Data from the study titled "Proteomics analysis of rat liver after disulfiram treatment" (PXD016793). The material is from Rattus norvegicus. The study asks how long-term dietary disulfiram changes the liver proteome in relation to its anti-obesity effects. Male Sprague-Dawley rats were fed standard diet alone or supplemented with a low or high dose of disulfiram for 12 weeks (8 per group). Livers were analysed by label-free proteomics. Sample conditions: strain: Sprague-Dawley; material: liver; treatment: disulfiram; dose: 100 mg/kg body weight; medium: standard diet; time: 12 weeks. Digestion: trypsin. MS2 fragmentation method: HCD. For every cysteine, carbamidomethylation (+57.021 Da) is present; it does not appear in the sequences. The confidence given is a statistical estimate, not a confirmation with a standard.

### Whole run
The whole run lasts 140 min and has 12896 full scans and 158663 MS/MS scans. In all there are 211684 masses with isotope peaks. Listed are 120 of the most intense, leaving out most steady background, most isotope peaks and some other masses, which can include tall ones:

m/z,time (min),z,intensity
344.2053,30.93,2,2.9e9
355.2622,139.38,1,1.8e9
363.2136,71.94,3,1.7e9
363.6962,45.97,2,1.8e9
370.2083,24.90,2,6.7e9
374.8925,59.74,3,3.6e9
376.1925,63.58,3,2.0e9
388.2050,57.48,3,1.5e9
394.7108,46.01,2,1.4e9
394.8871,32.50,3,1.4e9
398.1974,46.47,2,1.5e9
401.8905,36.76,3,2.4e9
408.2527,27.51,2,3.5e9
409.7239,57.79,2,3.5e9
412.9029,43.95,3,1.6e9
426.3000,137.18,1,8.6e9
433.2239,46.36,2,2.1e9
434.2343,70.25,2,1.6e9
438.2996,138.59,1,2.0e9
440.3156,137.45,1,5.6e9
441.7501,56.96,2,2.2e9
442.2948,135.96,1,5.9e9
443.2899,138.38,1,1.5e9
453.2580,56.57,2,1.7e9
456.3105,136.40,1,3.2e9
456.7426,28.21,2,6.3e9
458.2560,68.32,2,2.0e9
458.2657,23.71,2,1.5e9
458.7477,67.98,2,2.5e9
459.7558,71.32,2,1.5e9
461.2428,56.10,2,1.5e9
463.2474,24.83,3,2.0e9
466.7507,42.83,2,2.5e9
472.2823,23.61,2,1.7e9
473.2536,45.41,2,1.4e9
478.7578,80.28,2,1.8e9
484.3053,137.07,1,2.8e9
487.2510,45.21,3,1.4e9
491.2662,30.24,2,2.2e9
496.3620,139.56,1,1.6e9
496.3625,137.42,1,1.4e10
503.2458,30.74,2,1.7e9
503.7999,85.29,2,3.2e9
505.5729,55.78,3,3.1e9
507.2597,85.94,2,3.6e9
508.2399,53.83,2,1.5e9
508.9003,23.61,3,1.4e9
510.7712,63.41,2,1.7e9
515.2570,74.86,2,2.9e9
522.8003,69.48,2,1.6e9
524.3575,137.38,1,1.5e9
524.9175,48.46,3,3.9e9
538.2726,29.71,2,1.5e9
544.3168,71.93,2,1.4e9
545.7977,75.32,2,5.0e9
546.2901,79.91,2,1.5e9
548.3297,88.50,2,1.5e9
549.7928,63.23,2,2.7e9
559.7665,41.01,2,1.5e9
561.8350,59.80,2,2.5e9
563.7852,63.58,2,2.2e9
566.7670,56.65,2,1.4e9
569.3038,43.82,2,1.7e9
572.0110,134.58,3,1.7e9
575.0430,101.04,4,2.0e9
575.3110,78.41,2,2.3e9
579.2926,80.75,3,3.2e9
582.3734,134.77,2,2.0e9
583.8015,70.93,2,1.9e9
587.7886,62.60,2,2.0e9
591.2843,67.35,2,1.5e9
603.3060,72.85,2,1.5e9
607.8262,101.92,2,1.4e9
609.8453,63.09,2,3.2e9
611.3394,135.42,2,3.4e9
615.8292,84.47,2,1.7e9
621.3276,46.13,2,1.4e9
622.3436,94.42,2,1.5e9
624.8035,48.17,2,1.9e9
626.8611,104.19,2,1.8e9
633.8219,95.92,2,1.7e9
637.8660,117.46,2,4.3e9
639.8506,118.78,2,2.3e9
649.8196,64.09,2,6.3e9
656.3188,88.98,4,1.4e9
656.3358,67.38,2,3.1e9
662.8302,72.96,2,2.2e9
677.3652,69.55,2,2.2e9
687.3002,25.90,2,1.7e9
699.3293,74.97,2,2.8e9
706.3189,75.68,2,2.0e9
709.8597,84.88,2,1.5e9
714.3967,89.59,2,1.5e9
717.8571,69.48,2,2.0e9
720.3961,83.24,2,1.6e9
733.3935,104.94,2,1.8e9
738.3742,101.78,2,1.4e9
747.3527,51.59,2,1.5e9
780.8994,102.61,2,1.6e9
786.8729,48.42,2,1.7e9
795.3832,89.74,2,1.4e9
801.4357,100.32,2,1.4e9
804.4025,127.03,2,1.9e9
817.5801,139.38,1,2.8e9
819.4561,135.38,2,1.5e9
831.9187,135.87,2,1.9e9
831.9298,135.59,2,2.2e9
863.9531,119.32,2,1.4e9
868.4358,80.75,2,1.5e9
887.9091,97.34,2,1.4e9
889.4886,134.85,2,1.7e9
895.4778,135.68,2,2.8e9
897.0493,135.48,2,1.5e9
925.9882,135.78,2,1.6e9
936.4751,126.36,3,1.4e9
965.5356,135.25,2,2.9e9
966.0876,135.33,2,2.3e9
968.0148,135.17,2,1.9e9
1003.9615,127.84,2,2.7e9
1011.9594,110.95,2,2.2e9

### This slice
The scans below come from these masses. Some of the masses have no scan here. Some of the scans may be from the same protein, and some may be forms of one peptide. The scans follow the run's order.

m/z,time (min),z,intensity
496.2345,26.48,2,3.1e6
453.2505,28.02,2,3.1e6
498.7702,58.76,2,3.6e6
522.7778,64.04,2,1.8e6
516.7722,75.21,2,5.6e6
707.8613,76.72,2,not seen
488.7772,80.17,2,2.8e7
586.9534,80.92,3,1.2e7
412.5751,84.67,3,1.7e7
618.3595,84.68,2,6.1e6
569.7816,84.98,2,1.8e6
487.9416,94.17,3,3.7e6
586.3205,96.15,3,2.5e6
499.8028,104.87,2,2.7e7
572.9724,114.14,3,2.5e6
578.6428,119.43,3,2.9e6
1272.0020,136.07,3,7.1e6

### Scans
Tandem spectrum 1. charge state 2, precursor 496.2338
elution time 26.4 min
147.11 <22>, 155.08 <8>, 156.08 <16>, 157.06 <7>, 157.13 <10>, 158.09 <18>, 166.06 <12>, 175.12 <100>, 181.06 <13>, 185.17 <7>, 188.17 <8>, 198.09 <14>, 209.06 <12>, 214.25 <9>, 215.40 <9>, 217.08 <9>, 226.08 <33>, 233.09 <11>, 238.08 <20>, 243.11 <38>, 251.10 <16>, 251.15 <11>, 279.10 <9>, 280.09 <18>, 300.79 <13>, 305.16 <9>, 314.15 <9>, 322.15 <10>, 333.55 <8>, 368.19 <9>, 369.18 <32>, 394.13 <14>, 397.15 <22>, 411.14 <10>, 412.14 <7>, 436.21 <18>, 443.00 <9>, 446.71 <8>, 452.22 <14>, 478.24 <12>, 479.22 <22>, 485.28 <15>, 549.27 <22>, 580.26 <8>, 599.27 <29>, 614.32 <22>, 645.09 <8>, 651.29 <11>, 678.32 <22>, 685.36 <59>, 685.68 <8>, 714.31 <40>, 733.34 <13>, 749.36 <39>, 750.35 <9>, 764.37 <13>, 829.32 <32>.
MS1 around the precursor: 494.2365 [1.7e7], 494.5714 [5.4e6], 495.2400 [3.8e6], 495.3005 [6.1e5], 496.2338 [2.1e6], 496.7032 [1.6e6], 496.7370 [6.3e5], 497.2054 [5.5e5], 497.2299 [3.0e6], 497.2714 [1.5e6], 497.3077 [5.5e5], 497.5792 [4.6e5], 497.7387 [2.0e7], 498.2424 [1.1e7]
Peptide: NQAENIM[Oxidation]R [secure, 98%]
Assigned peaks: y1-NH3 at 158.09 | y1 at 175.12 | b2-NH3 at 226.08 | b2 at 243.11 | b3 at 314.15 | y2 at 322.15 | y4-CH4SO at 485.28 | y4 at 549.27 | y5-CH4SO at 614.32 | y5 at 678.32 | y6-CH4SO at 685.36 | y6 at 749.36

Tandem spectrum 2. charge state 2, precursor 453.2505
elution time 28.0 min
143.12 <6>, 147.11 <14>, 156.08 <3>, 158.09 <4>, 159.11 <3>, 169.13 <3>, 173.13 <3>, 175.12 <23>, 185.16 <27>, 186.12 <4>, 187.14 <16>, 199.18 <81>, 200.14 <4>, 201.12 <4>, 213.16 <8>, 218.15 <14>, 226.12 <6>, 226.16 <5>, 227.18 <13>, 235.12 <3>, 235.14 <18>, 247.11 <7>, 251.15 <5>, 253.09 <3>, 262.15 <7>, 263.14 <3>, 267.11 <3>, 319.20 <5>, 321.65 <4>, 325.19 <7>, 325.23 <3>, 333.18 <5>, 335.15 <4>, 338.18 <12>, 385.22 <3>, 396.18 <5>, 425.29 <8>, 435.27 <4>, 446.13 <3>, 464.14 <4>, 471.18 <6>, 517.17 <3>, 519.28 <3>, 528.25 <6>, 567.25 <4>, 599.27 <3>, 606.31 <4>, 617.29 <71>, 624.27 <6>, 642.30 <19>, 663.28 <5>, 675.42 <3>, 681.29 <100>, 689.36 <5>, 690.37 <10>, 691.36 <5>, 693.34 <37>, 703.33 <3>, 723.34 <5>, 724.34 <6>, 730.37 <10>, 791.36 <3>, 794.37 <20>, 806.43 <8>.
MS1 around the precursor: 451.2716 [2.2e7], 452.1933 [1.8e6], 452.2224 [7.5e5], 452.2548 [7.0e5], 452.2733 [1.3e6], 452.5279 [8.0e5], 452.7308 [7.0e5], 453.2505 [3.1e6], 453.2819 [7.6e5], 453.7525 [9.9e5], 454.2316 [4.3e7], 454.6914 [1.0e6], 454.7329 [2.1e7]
Peptide: VLSSAETAK [secure, 99%]
Assigned peaks: y1 at 147.11 | a2 at 185.16 | y2-H2O at 200.14 | y2-NH3 at 201.12 | b2 at 213.16 | y2 at 218.15 | y3 at 319.20 | y5 at 519.28 | y6 at 606.31 | y7 at 693.34 | y8 at 806.43

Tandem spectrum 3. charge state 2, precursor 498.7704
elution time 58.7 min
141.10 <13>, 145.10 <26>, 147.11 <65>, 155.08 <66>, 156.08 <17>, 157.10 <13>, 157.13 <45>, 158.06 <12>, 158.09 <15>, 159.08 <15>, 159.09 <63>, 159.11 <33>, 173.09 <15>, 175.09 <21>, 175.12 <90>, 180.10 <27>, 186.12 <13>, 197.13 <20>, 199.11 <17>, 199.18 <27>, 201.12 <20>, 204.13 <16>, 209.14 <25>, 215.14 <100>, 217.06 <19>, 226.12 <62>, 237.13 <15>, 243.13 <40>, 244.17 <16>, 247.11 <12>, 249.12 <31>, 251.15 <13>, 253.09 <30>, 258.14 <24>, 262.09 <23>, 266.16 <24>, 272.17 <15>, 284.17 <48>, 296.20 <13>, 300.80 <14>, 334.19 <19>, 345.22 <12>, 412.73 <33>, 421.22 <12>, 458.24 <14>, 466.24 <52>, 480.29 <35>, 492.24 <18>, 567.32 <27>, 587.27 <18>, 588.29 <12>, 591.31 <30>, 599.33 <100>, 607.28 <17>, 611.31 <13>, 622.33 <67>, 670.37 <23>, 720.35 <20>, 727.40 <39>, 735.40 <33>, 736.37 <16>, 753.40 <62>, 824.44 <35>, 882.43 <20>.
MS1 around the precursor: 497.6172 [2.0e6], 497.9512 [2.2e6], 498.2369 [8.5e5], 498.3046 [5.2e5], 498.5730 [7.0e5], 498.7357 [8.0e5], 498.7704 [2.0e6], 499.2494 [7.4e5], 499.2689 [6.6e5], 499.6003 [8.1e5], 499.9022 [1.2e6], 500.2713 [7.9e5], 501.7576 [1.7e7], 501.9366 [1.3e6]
Peptide: TAPGAPMVPR [secure, 99%]
Assigned peaks: a2 at 145.10 | b2-H2O at 155.08 | y1-NH3 at 158.09 | b2 at 173.09 | y1 at 175.12 | APG internal at 226.12 | y2 at 272.17 | y8++ at 412.73 | y5 at 599.33 | y6 at 670.37 | y7 at 727.40 | y8 at 824.44

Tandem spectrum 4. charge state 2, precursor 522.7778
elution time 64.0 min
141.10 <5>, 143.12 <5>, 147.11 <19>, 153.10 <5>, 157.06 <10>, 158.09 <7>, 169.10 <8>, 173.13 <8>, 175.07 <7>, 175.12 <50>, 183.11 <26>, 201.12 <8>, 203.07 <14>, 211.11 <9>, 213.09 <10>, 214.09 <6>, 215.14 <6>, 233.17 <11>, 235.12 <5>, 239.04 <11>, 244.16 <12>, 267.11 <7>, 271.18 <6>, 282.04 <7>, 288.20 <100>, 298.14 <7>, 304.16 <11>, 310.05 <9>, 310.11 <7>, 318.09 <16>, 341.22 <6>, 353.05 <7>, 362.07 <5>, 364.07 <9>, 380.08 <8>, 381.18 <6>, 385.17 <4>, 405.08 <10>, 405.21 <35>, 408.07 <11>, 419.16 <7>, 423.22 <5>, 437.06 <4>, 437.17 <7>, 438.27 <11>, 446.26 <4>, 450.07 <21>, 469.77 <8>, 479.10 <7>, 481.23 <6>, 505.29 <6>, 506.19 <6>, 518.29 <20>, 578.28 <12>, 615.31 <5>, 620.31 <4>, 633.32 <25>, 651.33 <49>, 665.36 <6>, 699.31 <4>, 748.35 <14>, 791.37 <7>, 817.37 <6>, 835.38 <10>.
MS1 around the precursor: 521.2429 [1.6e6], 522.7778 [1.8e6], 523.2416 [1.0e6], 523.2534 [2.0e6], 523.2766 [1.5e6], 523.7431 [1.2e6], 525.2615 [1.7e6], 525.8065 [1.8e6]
Peptide: no confident match

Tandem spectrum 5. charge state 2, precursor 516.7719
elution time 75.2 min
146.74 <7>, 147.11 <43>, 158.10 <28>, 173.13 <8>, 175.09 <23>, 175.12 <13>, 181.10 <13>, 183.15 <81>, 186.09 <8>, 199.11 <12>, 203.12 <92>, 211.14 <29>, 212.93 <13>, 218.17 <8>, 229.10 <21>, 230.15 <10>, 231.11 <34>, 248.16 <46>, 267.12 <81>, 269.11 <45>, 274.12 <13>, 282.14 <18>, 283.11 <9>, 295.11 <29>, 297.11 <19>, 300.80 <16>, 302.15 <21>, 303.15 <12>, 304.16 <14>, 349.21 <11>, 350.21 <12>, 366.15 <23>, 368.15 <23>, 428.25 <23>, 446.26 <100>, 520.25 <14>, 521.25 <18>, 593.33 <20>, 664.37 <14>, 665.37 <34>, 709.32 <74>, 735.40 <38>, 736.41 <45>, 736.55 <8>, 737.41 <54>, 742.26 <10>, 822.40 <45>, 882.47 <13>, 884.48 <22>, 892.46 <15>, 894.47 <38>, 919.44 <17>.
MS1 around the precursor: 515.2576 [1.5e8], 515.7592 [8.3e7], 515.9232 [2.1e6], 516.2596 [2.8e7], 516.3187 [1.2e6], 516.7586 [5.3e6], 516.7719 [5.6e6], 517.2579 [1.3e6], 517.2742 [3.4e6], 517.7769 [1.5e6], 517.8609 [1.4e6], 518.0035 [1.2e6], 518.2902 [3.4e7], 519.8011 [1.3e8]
Peptide: LPIGDQFDK [probable, 95%]
Assigned peaks: y1 at 147.11 | a2 at 183.15 | b2 at 211.14 | y4-NH3 at 520.25 | y6 at 709.32 | y7 at 822.40 | y8 at 919.44
Likely interfering peptide: M[Oxidation]FAAFPTTK, charge 2, m/z 515.26; its peaks: y2 at 248.16 | b2 at 295.11 | y3 at 349.21 | b3 at 366.15 | y4 at 446.26 | y5 at 593.33 | y6 at 664.37 | y7 at 735.40 | y8 at 882.47

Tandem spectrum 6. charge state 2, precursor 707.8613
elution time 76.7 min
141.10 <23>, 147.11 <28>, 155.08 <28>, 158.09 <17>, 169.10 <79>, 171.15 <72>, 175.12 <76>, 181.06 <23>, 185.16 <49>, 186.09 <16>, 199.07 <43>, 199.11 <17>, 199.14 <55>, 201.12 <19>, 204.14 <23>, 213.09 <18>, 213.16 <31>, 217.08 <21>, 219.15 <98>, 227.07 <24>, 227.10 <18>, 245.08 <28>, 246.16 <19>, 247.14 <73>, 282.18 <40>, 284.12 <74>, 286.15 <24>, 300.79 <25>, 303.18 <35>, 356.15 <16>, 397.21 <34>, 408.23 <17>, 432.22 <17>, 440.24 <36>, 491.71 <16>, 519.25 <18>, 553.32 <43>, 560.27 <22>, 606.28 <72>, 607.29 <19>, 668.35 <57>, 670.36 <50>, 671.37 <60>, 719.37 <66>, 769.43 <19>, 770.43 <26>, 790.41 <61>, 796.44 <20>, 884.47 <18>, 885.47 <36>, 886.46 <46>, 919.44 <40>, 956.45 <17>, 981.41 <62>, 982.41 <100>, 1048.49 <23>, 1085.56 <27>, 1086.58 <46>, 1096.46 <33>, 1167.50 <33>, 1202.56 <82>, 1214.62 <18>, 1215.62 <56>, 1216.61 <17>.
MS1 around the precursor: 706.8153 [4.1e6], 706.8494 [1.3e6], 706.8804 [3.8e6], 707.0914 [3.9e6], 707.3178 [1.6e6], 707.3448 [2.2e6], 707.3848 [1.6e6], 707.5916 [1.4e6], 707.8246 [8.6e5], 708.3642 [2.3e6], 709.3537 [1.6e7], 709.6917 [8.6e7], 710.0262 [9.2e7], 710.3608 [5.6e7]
Peptide: LVGPEEALSSGEAR [secure, 99%]
Assigned peaks: y1-NH3 at 158.09 | y1 at 175.12 | a2 at 185.16 | b2 at 213.16 | y2 at 246.16 | GPE internal at 284.12 | PEE internal at 356.15 | y4 at 432.22 | y5 at 519.25 | y6 at 606.28 | y7 at 719.37 | y8 at 790.41 | y9 at 919.44 | y10 at 1048.49 | y12 at 1202.56

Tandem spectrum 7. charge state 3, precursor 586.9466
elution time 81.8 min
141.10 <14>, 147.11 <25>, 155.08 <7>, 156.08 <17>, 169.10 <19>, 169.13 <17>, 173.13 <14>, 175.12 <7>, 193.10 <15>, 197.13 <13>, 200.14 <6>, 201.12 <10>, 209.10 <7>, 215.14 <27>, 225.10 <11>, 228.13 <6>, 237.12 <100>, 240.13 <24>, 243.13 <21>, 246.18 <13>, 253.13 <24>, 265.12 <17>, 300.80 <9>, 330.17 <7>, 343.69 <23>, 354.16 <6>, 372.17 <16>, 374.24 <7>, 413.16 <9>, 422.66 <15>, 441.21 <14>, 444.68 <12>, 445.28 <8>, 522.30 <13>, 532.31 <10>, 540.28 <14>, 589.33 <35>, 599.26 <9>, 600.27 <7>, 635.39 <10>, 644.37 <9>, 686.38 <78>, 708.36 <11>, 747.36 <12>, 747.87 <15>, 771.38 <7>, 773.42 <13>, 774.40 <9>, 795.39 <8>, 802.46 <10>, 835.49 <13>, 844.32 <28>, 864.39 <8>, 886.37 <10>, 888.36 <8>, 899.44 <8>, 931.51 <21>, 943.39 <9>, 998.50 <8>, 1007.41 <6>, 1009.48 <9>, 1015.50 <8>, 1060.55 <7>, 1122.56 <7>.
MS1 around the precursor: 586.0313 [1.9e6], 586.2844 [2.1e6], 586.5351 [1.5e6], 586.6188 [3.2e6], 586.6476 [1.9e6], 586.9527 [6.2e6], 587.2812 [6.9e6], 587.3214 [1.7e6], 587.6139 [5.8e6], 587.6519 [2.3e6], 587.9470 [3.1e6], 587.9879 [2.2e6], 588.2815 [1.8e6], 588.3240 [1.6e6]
Peptide: APVIFSHSSAYSVCPH [favoured, 80%]; else other [outside chance, 20%]
Assigned peaks: a2 at 141.10 | y1 at 156.08 | b2 at 169.10 | y2 at 253.13 | y3 at 413.16 | y5 at 599.26 | y9 at 1007.41

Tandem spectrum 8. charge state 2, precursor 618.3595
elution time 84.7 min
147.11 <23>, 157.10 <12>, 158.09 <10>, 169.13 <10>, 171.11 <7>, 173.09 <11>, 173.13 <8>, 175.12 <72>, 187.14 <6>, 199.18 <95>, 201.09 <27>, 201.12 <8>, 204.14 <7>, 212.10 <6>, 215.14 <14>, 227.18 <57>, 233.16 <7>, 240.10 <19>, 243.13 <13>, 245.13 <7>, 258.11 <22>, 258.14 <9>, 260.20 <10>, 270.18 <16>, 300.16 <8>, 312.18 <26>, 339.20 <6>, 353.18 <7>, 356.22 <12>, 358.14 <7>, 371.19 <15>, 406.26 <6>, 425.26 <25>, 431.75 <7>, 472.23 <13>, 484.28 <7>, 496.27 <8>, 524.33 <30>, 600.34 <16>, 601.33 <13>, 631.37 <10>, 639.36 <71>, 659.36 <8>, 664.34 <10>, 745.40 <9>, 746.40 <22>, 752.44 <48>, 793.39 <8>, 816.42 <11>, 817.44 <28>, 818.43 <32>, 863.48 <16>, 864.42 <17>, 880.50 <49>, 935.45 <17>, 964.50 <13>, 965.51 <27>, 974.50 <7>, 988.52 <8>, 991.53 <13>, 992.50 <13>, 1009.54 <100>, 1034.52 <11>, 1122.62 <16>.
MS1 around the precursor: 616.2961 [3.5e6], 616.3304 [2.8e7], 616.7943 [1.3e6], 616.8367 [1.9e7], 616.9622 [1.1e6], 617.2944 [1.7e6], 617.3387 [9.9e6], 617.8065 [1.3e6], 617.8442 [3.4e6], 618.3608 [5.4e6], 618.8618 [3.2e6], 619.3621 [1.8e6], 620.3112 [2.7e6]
Peptide: ILEQIDVIHR [secure, 99%]
Assigned peaks: y1-NH3 at 158.09 | y1 at 175.12 | a2 at 199.18 | LE-CO internal at 215.14 | b2 at 227.18 | EQ-H2O internal at 240.10 | LE internal at 243.13 | EQ internal at 258.11 | y2 at 312.18 | b3 at 356.22 | y3 at 425.26 | y7-H2O++ at 431.75 | b4 at 484.28 | y8-H2O++ at 496.27 | y4 at 524.33 | y5 at 639.36 | y6 at 752.44 | y7-NH3 at 863.48 | y7 at 880.50 | y8-H2O at 991.53 | y8 at 1009.54 | y9 at 1122.62
Likely interfering peptide: AEVAAEFLNDR, charge 2, m/z 617.81; its peaks: b2 at 201.09 | b3 at 300.16 | b4 at 371.19 | y5 at 664.34 | y7 at 864.42 | y8 at 935.45

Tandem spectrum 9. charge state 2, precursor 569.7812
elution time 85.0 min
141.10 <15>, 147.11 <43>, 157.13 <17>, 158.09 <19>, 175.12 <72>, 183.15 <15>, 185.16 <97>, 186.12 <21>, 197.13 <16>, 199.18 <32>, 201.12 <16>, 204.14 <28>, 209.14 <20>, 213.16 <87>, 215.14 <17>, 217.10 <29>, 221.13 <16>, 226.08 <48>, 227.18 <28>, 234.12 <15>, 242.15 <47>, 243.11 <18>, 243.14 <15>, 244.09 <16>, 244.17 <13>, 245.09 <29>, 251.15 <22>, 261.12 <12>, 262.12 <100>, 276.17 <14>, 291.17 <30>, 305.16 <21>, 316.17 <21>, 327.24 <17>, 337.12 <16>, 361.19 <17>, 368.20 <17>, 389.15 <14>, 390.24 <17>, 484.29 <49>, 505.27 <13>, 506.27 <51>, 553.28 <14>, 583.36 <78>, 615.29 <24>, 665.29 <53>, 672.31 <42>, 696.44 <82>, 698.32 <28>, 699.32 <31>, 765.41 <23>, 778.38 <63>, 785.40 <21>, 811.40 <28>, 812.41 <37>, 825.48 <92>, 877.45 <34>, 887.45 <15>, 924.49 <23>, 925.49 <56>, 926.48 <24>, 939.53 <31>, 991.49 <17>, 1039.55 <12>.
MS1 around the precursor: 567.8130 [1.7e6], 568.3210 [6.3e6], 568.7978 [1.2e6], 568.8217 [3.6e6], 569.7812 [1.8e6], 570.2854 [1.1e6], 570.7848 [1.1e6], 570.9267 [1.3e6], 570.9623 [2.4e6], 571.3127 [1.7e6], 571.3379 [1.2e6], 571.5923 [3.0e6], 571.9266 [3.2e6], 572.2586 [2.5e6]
Peptide: FNVLCDVSGK [secure, 99%]
Assigned peaks: y1 at 147.11 | y2-H2O at 186.12 | y2 at 204.14 | a2 at 234.12 | b2-NH3 at 245.09 | b2 at 262.12 | y3 at 291.17 | b3 at 361.19 | LCD internal at 389.15 | y4 at 390.24 | y5 at 505.27 | y6 at 665.29 | y7 at 778.38 | y8 at 877.45 | y9 at 991.49

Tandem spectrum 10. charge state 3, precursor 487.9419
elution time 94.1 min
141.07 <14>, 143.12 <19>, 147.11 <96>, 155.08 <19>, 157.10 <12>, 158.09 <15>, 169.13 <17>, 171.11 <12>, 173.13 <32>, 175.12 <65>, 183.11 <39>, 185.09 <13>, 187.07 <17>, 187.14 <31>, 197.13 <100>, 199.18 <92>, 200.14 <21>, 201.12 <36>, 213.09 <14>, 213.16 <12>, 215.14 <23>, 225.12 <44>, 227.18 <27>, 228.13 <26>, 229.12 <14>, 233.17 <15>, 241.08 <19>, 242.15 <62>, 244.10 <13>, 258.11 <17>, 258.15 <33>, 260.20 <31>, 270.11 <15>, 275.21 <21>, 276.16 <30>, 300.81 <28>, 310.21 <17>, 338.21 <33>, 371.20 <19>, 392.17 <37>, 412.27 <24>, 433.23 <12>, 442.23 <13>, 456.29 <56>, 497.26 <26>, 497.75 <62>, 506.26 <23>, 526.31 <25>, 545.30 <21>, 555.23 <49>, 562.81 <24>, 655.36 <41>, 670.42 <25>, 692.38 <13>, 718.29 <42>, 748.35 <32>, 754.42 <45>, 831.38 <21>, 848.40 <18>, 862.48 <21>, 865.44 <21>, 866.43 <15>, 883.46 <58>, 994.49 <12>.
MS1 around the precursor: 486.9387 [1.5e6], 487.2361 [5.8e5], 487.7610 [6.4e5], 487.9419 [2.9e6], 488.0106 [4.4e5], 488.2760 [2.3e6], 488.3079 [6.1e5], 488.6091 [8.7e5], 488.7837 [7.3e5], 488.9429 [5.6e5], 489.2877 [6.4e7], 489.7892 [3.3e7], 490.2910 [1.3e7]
Peptide: [Gln->pyro-Glu]-QLLLQEVENHKK [secure, 99%]
Assigned peaks: y1 at 147.11 | a2 at 197.13 | b2 at 225.12 | y2 at 275.21 | a3 at 310.21 | b3 at 338.21 | y3 at 412.27 | y7-H2O++ at 433.23 | y7++ at 442.23 | y8-H2O++ at 497.26 | y8-NH3++ at 497.75 | y8++ at 506.26 | y4 at 526.31 | y9++ at 562.81 | y5 at 655.36 | y6 at 754.42 | y7-H2O at 865.44 | y7-NH3 at 866.43 | y7 at 883.46 | y8-NH3 at 994.49

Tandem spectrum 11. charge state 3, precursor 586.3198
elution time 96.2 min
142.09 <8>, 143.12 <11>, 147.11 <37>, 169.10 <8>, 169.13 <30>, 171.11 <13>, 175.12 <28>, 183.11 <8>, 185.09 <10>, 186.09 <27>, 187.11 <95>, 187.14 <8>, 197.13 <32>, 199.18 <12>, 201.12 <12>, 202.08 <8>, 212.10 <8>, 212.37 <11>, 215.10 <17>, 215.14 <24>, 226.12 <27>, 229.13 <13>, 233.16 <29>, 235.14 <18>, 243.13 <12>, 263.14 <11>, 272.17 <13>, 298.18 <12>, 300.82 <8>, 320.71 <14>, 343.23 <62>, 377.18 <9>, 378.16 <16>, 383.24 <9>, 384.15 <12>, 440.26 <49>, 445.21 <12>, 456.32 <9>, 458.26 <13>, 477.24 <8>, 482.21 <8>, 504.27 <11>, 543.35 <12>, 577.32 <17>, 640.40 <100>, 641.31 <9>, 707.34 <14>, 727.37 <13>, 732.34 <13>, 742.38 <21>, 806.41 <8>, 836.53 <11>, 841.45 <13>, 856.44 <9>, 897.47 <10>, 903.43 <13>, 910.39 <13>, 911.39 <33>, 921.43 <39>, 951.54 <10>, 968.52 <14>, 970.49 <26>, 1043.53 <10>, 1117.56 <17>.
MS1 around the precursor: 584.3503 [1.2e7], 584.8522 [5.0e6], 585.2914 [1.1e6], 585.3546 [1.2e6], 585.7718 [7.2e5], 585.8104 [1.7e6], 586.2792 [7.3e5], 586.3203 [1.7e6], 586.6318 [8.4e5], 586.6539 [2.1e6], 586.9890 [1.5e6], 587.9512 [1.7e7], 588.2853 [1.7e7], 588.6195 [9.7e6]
Peptide: DVYVNSKDPVPSLPVK [secure, 99%]
Assigned peaks: y1 at 147.11 | a2 at 187.11 | b2 at 215.10 | PSL internal at 298.18 | y6++ at 320.71 | y3 at 343.23 | YVN internal at 377.18 | b3 at 378.16 | NSKD internal at 445.21 | y4 at 456.32 | b4 at 477.24 | y5 at 543.35 | y6 at 640.40 | b7 at 806.41 | y8 at 836.53 | b8-H2O at 903.43 | b8 at 921.43 | y9 at 951.54 | b10 at 1117.56

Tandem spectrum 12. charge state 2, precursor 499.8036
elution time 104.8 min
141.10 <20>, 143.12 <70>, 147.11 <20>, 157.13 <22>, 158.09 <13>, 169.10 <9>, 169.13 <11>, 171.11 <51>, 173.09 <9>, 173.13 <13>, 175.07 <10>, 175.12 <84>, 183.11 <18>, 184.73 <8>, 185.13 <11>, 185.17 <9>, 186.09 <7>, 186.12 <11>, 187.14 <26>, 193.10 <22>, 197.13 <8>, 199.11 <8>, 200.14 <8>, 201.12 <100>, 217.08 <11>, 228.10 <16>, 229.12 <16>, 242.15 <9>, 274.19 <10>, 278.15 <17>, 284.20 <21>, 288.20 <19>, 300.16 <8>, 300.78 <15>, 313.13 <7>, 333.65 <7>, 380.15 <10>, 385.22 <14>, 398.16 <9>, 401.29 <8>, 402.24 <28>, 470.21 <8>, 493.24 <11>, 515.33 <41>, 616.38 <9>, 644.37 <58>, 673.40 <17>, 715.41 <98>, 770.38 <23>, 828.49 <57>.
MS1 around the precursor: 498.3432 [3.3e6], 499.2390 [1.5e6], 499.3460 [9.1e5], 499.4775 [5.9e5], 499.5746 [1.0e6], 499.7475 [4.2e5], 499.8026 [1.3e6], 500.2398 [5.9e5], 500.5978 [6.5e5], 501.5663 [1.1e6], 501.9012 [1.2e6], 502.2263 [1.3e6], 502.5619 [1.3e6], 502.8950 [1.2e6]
Peptide: GLLAENLLR [secure, 99%]
Assigned peaks: a2 at 143.12 | LA-CO internal at 157.13 | y1-NH3 at 158.09 | b2 at 171.11 | y1 at 175.12 | LA internal at 185.13 | b3 at 284.20 | y2 at 288.20 | y3 at 401.29 | y4 at 515.33 | y5 at 644.37 | y6 at 715.41 | y7 at 828.49

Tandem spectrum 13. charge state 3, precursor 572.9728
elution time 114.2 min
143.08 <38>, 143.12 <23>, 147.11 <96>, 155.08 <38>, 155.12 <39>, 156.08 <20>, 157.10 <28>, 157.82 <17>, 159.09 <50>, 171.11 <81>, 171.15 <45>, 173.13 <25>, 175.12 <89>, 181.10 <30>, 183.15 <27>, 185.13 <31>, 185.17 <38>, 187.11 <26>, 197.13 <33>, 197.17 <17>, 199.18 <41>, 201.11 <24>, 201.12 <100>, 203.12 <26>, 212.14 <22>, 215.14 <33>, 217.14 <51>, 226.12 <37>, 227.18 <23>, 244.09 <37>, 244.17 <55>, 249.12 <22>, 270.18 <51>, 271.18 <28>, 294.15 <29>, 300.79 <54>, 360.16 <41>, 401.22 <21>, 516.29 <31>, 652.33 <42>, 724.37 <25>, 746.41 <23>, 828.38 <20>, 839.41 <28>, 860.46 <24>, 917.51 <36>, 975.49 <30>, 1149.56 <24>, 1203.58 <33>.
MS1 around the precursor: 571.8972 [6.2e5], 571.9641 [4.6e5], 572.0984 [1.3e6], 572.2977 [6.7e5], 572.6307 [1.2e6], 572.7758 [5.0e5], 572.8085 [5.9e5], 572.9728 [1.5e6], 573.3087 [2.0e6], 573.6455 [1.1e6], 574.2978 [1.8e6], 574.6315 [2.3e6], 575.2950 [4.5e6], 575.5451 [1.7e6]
Peptide: LGVMIDLSHVSVATM[Oxidation]K [probable, 90%]
Assigned peaks: a2 at 143.12 | y1 at 147.11 | b2 at 171.11 | b3 at 270.18 | y2 at 294.15 | MID internal at 360.16 | b4 at 401.22 | y6 at 652.33 | y13++ at 724.37 | y9 at 975.49

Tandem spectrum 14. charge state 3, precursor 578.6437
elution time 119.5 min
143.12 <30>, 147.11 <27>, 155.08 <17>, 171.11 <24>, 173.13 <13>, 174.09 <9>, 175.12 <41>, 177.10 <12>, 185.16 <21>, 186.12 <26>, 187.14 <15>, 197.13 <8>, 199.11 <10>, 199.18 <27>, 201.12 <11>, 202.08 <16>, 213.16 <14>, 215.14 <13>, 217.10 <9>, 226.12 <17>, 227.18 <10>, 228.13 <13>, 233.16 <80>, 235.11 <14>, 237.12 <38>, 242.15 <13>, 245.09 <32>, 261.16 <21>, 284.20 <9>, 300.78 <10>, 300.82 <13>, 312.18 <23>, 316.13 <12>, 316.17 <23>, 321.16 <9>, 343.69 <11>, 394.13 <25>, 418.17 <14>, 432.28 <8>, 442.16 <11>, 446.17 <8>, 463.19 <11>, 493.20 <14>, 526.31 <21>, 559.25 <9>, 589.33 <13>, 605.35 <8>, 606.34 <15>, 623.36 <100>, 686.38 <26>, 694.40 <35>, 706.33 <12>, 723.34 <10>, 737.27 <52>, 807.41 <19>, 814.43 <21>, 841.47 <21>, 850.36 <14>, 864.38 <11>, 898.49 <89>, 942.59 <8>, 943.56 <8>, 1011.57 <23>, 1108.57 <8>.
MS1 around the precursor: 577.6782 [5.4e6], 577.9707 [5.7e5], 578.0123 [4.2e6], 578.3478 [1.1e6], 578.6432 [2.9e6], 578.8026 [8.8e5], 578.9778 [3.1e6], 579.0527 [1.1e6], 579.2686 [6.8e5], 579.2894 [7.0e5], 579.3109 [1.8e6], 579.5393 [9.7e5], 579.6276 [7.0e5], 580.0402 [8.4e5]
Peptide: FLNSGGFIGFAPTIHR [secure, 99%]
Assigned peaks: y1 at 175.12 | SGG internal at 202.08 | a2 at 233.16 | b2 at 261.16 | y2 at 312.18 | FAP internal at 316.17 | y4 at 526.31 | b6-NH3 at 559.25 | y5-H2O at 605.35 | y5-NH3 at 606.34 | y5 at 623.36 | y6 at 694.40 | b7 at 723.34 | y7 at 841.47 | y8 at 898.49 | y9 at 1011.57

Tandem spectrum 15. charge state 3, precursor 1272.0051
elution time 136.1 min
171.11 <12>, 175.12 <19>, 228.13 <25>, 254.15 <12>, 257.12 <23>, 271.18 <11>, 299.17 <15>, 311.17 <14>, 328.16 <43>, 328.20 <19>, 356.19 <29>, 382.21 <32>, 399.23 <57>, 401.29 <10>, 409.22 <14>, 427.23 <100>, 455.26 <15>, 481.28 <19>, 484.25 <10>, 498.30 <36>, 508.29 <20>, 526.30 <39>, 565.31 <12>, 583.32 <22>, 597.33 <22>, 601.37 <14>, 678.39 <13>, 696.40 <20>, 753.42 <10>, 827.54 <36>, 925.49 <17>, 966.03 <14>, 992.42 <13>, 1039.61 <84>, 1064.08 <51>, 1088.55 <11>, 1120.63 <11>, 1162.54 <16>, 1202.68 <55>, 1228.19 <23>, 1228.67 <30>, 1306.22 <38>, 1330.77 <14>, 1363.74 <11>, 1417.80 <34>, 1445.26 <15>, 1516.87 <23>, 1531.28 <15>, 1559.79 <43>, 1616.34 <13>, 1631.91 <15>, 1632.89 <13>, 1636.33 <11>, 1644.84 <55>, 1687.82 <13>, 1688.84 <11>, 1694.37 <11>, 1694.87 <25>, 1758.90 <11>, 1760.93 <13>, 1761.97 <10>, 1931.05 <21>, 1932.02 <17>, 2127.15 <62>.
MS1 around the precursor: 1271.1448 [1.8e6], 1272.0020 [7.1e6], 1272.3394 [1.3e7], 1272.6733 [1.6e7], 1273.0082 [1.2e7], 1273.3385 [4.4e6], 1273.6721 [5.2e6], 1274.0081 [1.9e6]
Peptide: VAGAGAVGLGGDYDGVTNLPVGLEDVSKYPDLIAELLR [secure, 99%]
Assigned peaks: b2 at 171.11 | y1 at 175.12 | b3 at 228.13 | PVG internal at 254.15 | AGAG internal at 257.12 | y2-NH3 at 271.18 | b4 at 299.17 | a5 at 328.20 | b5 at 356.19 | a6 at 399.23 | y3 at 401.29 | b6-H2O at 409.22 | b6 at 427.23 | a7 at 498.30 | b7-H2O at 508.29 | b7 at 526.30 | b8-H2O at 565.31 | b8 at 583.32 | y5 at 601.37 | b9-H2O at 678.39 | b9 at 696.40 | b10 at 753.42 | y7 at 827.54 | b12 at 925.49 | y17++ at 966.03 | y9 at 1039.61 | y19++ at 1064.08 | b13 at 1088.55 | y20++ at 1120.63 | y10 at 1202.68 | y22++ at 1228.19 | y24++ at 1306.22 | y11 at 1330.77 | y25++ at 1363.74 | y12 at 1417.80 | y26++ at 1445.26 | y13 at 1516.87 | y28++ at 1531.28 | y29++ at 1559.79 | y30++ at 1616.34 | y14 at 1631.91 | y31-NH3++ at 1636.33 | y31++ at 1644.84 | b19 at 1687.82 | y32++ at 1694.37 | y32++ isotope at 1694.87 | y15 at 1760.93 | y17 at 1931.05 | y19 at 2127.15

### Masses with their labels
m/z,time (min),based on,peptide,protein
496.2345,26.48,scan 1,NQAENIM[Oxidation]R,Dpep1
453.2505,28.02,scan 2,VLSSAETAK,Sart3
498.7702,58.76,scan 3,TAPGAPMVPR,Sart3
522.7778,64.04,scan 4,unknown,-
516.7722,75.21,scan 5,LPIGDQFDK,Ndufaf4
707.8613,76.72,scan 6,LVGPEEALSSGEAR,Plod3
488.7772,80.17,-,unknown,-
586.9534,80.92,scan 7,APVIFSHSSAYSVCPH (uncertain),"Dpep1, if the peptide is right"
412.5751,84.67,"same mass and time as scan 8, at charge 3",ILEQIDVIHR,Dpep1
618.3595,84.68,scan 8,ILEQIDVIHR,Dpep1
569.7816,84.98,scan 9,FNVLCDVSGK,Dock8
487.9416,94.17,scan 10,[Gln->pyro-Glu]-QLLLQEVENHKK,Bnip1
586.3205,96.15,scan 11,DVYVNSKDPVPSLPVK,Ndufaf4
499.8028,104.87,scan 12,GLLAENLLR,Dpep1
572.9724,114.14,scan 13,LGVMIDLSHVSVATM[Oxidation]K,Dpep1
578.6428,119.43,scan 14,FLNSGGFIGFAPTIHR,Plod3
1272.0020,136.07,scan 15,VAGAGAVGLGGDYDGVTNLPVGLEDVSKYPDLIAELLR,Dpep1

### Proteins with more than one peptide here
- Scans 1, 8, 12, 13 and 15: 5 peptides of Dipeptidase 1 (Dpep1, P31430). These scans cover residues 21-28, 98-107, 206-221, 293-330 and 340-348 of its 410 residues. Scan 7 may belong here too.
- Scans 2 and 3: 2 peptides of Spliceosome associated factor 3, U4/U6 recycling protein (Sart3, D3ZAS8). These scans cover residues 38-46 and 907-916 of its 978 residues.
- Scans 5 and 11: 2 peptides of NADH dehydrogenase [ubiquinone] 1 alpha subcomplex assembly factor 4 (Ndufaf4, Q9NQR8). These scans cover residues 67-82 and 95-103 of its 174 residues.
- Scans 6 and 14: 2 peptides of Multifunctional procollagen lysine hydroxylase and glycosyltransferase LH3 (Plod3, Q5U367). These scans cover residues 166-181 and 362-375 of its 741 residues.